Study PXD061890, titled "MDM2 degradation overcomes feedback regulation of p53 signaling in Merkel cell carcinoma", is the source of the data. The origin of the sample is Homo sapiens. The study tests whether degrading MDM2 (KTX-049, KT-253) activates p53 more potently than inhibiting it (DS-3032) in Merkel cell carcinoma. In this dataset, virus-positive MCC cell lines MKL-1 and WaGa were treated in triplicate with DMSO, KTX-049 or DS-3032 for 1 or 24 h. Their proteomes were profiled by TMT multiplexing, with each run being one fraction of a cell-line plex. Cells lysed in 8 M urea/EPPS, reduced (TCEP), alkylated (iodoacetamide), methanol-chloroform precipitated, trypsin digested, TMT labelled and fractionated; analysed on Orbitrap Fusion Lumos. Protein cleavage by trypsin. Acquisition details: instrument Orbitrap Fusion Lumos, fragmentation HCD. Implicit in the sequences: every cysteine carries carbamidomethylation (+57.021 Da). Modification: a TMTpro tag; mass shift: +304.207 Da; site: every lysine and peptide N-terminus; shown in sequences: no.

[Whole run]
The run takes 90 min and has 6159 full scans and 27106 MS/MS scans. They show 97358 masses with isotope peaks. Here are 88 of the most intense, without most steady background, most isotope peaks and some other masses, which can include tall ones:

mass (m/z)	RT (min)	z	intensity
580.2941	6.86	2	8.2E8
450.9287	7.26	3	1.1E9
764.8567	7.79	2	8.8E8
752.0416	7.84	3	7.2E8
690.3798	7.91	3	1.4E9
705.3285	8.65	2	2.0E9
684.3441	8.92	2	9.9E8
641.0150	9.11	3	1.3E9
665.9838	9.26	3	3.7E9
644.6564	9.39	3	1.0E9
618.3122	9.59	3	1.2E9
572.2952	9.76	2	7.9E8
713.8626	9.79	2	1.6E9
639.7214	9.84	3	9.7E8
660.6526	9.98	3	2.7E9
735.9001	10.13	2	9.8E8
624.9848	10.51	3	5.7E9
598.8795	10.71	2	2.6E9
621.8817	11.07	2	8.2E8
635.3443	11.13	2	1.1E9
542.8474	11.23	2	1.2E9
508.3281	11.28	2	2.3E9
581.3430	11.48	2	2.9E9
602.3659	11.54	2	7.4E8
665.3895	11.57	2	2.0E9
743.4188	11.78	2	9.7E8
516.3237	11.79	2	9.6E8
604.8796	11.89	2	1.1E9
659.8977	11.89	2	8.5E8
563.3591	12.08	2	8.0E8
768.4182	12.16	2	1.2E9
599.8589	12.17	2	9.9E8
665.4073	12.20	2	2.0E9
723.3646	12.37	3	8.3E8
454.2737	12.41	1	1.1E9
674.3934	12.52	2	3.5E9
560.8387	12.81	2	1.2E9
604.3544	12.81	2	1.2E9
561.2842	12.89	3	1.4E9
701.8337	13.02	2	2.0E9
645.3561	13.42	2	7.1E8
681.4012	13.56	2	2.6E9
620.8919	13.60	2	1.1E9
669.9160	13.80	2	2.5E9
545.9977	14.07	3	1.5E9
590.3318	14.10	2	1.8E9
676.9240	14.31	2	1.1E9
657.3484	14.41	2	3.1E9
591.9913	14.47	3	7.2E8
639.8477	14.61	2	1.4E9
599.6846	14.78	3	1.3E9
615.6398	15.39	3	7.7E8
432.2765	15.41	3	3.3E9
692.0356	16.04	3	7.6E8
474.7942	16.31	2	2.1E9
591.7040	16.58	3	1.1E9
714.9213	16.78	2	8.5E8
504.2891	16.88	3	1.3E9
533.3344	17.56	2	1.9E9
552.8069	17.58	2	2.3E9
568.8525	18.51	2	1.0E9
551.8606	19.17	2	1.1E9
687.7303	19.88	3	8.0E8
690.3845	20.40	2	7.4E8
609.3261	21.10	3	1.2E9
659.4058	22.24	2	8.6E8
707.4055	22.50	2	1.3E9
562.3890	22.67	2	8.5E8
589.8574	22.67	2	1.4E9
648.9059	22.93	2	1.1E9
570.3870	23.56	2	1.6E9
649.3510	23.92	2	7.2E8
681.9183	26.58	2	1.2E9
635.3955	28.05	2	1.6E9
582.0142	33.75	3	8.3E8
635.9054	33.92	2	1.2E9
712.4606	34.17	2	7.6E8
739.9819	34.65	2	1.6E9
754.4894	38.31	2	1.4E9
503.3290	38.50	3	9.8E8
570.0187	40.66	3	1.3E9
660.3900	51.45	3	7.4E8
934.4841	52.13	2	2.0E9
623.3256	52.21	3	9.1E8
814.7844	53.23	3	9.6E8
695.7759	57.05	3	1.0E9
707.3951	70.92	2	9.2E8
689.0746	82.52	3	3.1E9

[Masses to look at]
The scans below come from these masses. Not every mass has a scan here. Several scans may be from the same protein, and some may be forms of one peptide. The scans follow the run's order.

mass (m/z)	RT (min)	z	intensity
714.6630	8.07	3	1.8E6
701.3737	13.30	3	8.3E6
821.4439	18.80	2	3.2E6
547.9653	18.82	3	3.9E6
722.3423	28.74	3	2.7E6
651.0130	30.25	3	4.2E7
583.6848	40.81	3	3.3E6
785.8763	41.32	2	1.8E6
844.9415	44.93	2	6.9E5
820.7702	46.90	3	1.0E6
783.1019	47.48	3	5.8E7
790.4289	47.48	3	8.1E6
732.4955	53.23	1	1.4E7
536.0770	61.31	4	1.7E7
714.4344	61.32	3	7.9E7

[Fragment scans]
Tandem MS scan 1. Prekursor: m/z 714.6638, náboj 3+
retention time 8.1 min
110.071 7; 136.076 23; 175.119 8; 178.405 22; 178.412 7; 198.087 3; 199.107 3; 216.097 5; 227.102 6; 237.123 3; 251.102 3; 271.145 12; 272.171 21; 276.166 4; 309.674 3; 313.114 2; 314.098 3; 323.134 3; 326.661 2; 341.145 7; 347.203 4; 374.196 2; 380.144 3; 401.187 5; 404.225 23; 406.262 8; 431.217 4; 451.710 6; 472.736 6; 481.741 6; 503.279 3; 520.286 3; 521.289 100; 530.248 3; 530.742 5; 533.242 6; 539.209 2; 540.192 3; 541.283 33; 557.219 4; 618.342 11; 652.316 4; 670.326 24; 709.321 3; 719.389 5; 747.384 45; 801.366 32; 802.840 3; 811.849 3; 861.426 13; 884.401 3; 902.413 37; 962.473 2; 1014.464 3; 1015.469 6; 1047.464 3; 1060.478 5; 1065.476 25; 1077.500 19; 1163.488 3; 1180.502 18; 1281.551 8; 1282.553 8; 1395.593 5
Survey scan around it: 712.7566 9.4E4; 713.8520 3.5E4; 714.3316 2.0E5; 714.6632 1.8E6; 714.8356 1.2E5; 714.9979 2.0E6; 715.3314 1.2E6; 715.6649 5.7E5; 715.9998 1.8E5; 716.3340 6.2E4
Peak labels: 521.289 is b2, 747.384 is b4, 902.413 is y8, 541.283 is y5, 801.366 is y7, 1065.476 is y9, 670.326 is y6, 404.225 is y4, 136.076 is immonium Y, 1077.500 is b7, 1180.502 is y10, 861.426 is b5, 271.145 is y5²⁺, 618.342 is b3, 175.119 is y1, 1282.553 is y11 iso1, 406.262 is b1, 1281.551 is y11, 341.145 is int(PEN), 110.071 is immonium H, 451.710 is y8²⁺, 533.242 is y9²⁺, 227.102 is int(PE), 1395.593 is y12, 719.389 is a4, 401.187 is y7²⁺, 216.097 is int(NT), 1060.478 is b7-NH3, 557.219 is int(PENTD), 276.166 is y2, 347.203 is y3, 652.316 is y6-H2O, 199.107 is int(PE-CO), 198.087 is int(NT-H2O), 1047.464 is y9-H2O, 884.401 is y8-H2O, 380.144 is int(TDY), 503.279 is b2-H2O, 323.134 is int(PEN-H2O), 802.840 is y14-NH3²⁺, 326.661 is y6-H2O²⁺, 962.473 is b6
Peptide: TDPENTDYTMEHGATR
Confidence: very high, 99%
Competing matches: n/a

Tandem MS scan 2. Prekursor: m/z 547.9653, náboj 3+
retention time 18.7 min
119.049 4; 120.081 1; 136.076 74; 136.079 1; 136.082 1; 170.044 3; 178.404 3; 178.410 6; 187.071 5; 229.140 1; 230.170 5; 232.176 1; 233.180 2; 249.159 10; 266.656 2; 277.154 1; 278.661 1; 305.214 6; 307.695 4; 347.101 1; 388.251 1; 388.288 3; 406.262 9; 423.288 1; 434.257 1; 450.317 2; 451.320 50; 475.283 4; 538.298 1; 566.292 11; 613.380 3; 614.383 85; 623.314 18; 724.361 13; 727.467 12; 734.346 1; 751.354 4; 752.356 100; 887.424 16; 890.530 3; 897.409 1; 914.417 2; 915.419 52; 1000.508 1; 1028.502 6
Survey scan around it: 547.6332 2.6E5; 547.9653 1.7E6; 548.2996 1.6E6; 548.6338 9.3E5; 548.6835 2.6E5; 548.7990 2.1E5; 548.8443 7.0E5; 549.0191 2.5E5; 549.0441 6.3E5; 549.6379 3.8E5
Peak labels: 752.356 is b4, 614.383 is y2, 136.076 is immonium Y, 915.419 is b5, 451.320 is y1, 623.314 is b3, 887.424 is a5, 724.361 is a4, 727.467 is y3, 566.292 is b2, 249.159 is int(YI-CO), 406.262 is b1, 1028.502 is b6, 305.214 is whole tag, 187.071 is int(GE), 307.695 is y2²⁺, 890.530 is y4, 277.154 is int(YI), 538.298 is a2, 347.101 is int(CGE), 1000.508 is a6, 897.409 is b5-H2O, 734.346 is b4-H2O
Peptide: TCGEYIYK
Confidence: very high, 99%
Competing matches: n/a

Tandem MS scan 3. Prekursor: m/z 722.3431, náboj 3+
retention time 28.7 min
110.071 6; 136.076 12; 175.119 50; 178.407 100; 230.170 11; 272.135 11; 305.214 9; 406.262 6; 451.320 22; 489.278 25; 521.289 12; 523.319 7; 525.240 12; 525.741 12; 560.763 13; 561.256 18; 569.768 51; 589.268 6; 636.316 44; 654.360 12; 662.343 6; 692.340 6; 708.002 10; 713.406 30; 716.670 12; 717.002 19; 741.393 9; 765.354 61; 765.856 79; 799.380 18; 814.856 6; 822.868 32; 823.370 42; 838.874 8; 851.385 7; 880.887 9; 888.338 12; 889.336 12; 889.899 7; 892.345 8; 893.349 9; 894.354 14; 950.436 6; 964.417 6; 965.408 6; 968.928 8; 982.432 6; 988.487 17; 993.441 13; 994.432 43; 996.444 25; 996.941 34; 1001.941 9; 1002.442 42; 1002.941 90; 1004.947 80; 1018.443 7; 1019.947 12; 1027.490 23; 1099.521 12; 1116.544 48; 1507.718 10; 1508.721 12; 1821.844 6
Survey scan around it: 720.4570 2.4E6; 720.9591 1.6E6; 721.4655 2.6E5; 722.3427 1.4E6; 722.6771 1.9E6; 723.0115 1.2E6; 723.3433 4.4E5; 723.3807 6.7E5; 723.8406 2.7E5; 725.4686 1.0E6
Peak labels: 765.856 is y12²⁺ iso1, 765.354 is y12²⁺, 175.119 is y1, 1116.544 is y9, 636.316 is b3, 823.370 is y13²⁺ iso1, 822.868 is y13²⁺, 489.278 is y4, 717.002 is prec-NH3³⁺ iso1, 799.380 is b4, 988.487 is y8, 521.289 is b2, 1099.521 is y9-NH3, 136.076 is immonium Y, 716.670 is prec-NH3³⁺, 272.135 is y2-NH3, 305.214 is whole tag, 406.262 is b1
Peptide: TDDYLDQPCLETVNR plus a sodium ion in place of a proton (+21.982 Da), site not determined
Confidence: high, 90%
Competing matches: n/a

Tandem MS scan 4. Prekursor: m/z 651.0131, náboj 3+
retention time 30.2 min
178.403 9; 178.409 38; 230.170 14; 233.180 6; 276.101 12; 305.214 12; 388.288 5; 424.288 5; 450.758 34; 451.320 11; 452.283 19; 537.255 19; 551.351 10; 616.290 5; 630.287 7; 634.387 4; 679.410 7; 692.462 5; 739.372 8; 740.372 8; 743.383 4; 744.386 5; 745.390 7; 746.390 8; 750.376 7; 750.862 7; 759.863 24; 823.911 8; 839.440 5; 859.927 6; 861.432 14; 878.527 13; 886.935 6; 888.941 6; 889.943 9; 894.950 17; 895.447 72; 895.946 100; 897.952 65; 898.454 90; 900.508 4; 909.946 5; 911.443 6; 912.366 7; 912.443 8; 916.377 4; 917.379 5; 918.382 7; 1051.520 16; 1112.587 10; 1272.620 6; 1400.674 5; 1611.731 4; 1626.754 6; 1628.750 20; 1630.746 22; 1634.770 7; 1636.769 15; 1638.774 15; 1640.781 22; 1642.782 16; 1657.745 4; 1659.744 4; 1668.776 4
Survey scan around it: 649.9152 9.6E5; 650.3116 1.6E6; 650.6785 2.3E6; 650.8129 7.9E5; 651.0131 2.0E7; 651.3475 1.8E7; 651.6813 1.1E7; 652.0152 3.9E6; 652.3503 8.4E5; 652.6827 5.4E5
Peak labels: 450.758 is y5²⁺, 452.283 is b1, 1051.520 is b6, 305.214 is whole tag, 451.320 is y1, 1112.587 is y7, 551.351 is b2, 679.410 is b3, 750.376 is y10²⁺, 1272.620 is y8, 692.462 is y3, 839.440 is b4, 424.288 is a1, 1400.674 is y9, 900.508 is y5
Peptide: FVQCPDGELQK and a sodium ion in place of a proton (+21.982 Da), position not fixed by the fragments
Confidence: high, 90%
Competing matches: n/a

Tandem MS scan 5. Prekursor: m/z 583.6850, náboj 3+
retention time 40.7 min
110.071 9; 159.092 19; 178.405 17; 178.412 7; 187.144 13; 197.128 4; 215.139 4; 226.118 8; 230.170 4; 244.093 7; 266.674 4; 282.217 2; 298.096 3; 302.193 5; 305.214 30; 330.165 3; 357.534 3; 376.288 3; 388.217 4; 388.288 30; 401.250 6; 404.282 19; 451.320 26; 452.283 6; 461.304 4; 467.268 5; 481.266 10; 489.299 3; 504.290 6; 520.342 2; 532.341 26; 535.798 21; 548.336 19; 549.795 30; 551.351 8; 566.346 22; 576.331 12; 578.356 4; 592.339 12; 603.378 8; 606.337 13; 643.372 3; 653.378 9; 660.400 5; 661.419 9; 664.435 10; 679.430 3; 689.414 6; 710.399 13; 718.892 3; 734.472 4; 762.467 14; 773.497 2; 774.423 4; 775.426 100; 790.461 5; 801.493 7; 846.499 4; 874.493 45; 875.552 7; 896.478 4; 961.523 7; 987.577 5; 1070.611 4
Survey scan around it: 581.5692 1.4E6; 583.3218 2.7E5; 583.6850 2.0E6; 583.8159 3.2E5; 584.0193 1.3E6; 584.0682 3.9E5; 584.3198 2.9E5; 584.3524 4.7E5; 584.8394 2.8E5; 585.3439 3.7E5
Peak labels: none
Peptide: none found

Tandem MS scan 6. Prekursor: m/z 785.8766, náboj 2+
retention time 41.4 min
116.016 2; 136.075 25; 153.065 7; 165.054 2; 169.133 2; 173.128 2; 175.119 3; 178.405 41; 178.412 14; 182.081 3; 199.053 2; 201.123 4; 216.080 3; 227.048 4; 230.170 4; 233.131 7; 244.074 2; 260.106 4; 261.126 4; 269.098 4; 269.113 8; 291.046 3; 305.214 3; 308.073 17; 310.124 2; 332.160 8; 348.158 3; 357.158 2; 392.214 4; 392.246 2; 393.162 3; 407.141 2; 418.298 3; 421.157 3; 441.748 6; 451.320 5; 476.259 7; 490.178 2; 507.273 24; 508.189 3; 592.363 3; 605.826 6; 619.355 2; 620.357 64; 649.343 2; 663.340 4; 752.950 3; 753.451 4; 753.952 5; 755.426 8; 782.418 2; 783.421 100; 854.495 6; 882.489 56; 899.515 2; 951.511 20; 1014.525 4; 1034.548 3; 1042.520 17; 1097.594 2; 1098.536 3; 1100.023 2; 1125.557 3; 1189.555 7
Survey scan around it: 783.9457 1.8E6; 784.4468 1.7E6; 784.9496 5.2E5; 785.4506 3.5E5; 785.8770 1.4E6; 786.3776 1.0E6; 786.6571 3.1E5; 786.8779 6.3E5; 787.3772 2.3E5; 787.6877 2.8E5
Peak labels: 783.421 is b4, 620.357 is b3, 882.489 is b5, 136.075 is immonium Y, 507.273 is b2, 1042.520 is b6, 308.073 is int(CM[Oxidation]), 755.426 is a4, 269.113 is y2, 233.131 is int(M[Oxidation]I-CO), 1189.555 is b7, 854.495 is a5, 1014.525 is a6, 260.106 is int(VC), 261.126 is int(M[Oxidation]I), 201.123 is int(IS), 421.157 is int(CM[Oxidation]I), 348.158 is int(M[Oxidation]IS), 182.081 is y1, 592.363 is a3, 305.214 is whole tag, 508.189 is int(CM[Oxidation]IS), 1125.557 is b7-CH4SO, 392.246 is b1, 407.141 is int(VCM[Oxidation]), 173.128 is int(IS-CO)
Peptide: SDIYVCM[Oxidation]ISY
Confidence: very high, 99%
Competing matches: n/a

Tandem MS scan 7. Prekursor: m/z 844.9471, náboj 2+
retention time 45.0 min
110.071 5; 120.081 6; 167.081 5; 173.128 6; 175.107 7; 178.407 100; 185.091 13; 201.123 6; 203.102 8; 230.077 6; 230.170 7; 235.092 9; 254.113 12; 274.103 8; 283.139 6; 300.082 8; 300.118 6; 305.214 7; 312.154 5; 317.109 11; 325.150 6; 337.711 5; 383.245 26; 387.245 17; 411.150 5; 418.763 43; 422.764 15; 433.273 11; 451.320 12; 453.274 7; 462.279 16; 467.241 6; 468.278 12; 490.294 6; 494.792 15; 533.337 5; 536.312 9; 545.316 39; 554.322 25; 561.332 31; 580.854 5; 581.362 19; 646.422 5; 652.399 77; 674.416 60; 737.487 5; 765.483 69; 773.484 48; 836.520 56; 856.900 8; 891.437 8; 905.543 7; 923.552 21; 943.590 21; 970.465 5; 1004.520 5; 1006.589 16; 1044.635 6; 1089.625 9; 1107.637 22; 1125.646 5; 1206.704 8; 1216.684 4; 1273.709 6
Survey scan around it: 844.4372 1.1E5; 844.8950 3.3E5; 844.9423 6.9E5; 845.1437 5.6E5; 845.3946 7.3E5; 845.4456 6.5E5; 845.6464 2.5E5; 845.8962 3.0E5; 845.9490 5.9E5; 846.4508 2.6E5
Peak labels: 652.399 is b3, 765.483 is b4, 836.520 is b5, 1107.637 is b8-H2O, 923.552 is b6, 581.362 is b2, 1006.589 is b7-H2O, 468.278 is b1, 235.092 is y2, 1206.704 is b9-H2O, 905.543 is b6-H2O, 305.214 is whole tag, 737.487 is a4, 1125.646 is b8
Peptide: YIAIASTTVETTD
Confidence: very high, 99%
Competing matches: n/a

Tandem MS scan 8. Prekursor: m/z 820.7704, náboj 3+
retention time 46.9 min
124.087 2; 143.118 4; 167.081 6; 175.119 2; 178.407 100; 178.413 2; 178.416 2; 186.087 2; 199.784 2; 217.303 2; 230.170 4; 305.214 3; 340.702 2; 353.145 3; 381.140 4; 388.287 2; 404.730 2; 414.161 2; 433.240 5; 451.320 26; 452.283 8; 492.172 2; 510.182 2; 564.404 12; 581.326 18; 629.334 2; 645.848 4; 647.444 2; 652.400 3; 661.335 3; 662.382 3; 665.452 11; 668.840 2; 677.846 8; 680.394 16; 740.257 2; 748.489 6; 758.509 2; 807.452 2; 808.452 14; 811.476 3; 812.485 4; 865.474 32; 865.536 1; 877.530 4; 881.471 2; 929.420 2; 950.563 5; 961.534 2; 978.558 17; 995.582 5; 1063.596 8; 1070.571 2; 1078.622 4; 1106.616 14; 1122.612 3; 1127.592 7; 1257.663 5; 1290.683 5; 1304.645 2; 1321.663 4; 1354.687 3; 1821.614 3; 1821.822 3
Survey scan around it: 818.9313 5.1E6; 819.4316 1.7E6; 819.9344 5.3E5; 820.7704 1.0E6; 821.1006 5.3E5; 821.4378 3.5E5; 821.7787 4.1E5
Peak labels: none
Peptide: no reliable match

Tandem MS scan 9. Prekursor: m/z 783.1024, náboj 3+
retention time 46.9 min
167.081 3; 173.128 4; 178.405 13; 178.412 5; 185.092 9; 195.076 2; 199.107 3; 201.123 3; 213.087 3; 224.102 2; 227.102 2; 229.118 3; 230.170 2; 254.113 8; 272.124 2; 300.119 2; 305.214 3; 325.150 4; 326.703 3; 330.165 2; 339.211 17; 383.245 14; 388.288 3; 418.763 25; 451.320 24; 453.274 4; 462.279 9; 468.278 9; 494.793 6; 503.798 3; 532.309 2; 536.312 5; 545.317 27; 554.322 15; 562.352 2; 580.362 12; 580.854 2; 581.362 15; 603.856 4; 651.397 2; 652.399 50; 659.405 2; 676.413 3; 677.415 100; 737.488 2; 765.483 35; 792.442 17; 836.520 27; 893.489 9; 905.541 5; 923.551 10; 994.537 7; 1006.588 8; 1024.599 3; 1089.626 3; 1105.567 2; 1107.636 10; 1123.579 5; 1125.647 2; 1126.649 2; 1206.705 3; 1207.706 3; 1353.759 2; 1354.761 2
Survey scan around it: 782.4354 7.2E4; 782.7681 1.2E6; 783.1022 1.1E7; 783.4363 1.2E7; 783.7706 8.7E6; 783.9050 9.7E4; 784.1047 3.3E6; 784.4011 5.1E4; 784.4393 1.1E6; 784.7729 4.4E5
Compared with scan 7, the neutral mass is about 658.41 Da heavier. Shared peaks include that scan's b1, b2, b3, b4, b5, b6 and b8. Moved by the same mass: that scan's y2 to 893.489 (y5 here).
Peak labels: 677.415 is y3, 652.399 is b3, 765.483 is b4, 836.520 is b5, 451.320 is y1, 339.211 is y3²⁺, 792.442 is y4, 581.362 is b2, 580.362 is y2, 923.551 is b6, 1107.636 is b8-H2O, 893.489 is y5, 468.278 is b1, 185.092 is int(DP-CO), 1006.588 is b7-H2O, 994.537 is y6, 1123.579 is y7, 905.541 is b6-H2O, 173.128 is int(TV-CO), 201.123 is int(TV), 305.214 is whole tag, 1207.706 is b9-H2O iso1, 1206.705 is b9-H2O, 199.107 is int(PE-CO), 1024.599 is b7, 213.087 is int(DP), 229.118 is int(VE), 1126.649 is b8 iso1, 1105.567 is y7-H2O, 330.165 is int(TVE), 227.102 is int(PE), 1125.647 is b8, 1354.761 is b10 iso1, 737.488 is a4, 659.405 is y3-H2O, 1353.759 is b10, 562.352 is y2-H2O
Peptide: YIAIASTTVETTDPEK
Confidence: very high, 99%
Competing matches: n/a

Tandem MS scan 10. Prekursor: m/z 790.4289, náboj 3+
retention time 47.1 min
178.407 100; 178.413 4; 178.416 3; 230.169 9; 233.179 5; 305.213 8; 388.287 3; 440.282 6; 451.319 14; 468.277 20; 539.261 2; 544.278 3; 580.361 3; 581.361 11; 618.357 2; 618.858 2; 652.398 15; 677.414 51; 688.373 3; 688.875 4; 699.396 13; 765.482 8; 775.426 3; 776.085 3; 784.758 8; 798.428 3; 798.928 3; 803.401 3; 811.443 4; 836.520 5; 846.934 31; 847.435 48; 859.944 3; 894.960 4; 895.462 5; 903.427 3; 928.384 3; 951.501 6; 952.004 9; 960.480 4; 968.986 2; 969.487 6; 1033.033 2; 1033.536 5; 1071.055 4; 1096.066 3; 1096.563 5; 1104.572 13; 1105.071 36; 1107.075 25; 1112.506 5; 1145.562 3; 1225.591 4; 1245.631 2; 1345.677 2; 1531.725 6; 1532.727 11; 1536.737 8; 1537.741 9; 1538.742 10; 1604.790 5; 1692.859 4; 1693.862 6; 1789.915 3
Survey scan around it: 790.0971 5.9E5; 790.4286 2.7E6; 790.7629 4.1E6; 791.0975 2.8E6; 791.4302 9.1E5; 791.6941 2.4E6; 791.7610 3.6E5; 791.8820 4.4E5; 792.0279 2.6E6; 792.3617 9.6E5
Compared with scan 9, this peptide measures about 21.98 Da heavier. Recurring here: scan 9's b1, b2, b3, b4, b5, y1, y2 and y3. Moved by the same mass: scan 9's y7 to 1145.562.
Peak labels: 677.414 is y3, 468.277 is b1, 652.398 is b3, 451.319 is y1, 581.361 is b2, 952.004 is y15²⁺ iso1, 784.758 is prec-NH3³⁺, 765.482 is b4, 305.213 is whole tag, 951.501 is y15²⁺, 1693.862 is b13 iso1, 440.282 is a1, 895.462 is y14²⁺ iso1, 836.520 is b5, 1604.790 is y12, 894.960 is y14²⁺, 1692.859 is b13, 580.361 is y2, 1789.915 is b14, 1145.562 is y7, 1345.677 is y9
Peptide: YIAIASTTVETTDPEK plus a sodium ion in place of a proton (+21.982 Da), site not determined
Confidence: high, 90%
Competing matches: n/a

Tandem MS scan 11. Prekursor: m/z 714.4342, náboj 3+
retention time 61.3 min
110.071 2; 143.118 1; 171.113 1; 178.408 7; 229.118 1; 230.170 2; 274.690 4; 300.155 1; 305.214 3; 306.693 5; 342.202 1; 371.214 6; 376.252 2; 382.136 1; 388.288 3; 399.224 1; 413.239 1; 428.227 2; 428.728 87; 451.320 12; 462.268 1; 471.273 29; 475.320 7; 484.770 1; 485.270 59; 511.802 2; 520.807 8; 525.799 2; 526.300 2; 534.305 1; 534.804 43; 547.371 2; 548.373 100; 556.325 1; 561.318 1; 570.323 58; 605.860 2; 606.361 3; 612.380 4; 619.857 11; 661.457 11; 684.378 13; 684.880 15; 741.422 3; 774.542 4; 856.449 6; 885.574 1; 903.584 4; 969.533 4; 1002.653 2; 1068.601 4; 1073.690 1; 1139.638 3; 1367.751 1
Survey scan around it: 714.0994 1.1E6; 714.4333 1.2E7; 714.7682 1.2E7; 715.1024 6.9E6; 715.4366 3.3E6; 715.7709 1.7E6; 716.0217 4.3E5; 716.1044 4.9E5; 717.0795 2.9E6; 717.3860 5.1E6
Peak labels: 548.373 is y2, 428.728 is b5²⁺, 485.270 is b6²⁺, 570.323 is b8²⁺, 534.804 is b7²⁺, 684.880 is b10²⁺ iso1, 684.378 is b10²⁺, 451.320 is y1, 661.457 is y3, 619.857 is b9²⁺, 475.320 is b2, 371.214 is b4²⁺, 856.449 is b5, 306.693 is b3²⁺, 274.690 is y2²⁺, 969.533 is b6, 774.542 is y4, 1068.601 is b7, 903.584 is y5, 612.380 is b3, 305.214 is whole tag, 1139.638 is b8, 741.422 is b4, 376.252 is b1, 110.071 is immonium H, 1002.653 is y6, 526.300 is b7-H2O²⁺ iso1, 525.799 is b7-H2O²⁺, 229.118 is int(DI), 143.118 is int(VA-CO), 561.318 is b8-H2O²⁺, 413.239 is int(AVEL), 1367.751 is b10, 171.113 is int(VA), 342.202 is int(VEL), 300.155 is int(AVE), 556.325 is y12³⁺, 1073.690 is y7, 885.574 is y5-H2O, 382.136 is int(HED), 399.224 is int(DIVA)
Peptide: AVHEDIVAVELLPK
Confidence: very high, 99%
Competing matches: n/a

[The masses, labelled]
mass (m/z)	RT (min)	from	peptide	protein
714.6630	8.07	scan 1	TDPENTDYTMEHGATR	YJU2
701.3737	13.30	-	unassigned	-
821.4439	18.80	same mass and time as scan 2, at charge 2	TCGEYIYK	YJU2
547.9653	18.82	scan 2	TCGEYIYK	YJU2
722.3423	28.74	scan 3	TDDYLDQPCLETVNR with a sodium ion in place of a proton (+21.982 Da); the site is not settled	GDI1
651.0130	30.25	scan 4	FVQCPDGELQK plus a sodium ion in place of a proton (+21.982 Da), site not determined	RUVBL2
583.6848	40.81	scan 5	unassigned	-
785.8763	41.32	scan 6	SDIYVCM[Oxidation]ISY	GDI1
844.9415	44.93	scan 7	YIAIASTTVETTD	GDI1
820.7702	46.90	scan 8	unassigned	-
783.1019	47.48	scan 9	YIAIASTTVETTDPEK	GDI1
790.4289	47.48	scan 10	YIAIASTTVETTDPEK + a sodium ion in place of a proton (+21.982 Da) (site open)	GDI1
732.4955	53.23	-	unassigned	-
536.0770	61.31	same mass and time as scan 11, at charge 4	AVHEDIVAVELLPK	DIS3
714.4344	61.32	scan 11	AVHEDIVAVELLPK	DIS3

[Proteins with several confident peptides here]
- Scans 1 and 2: 2 peptides of Splicing factor YJU2 (YJU2, Q9BW85). These scans cover residues 45-52 and 91-106 of its 323 residues.
- Scans 3, 6, 7, 9 and 10: 4 peptides of Rab GDP dissociation inhibitor alpha (GDI1, P31150). These scans cover residues 194-208, 330-339 and 349-364 of its 447 residues.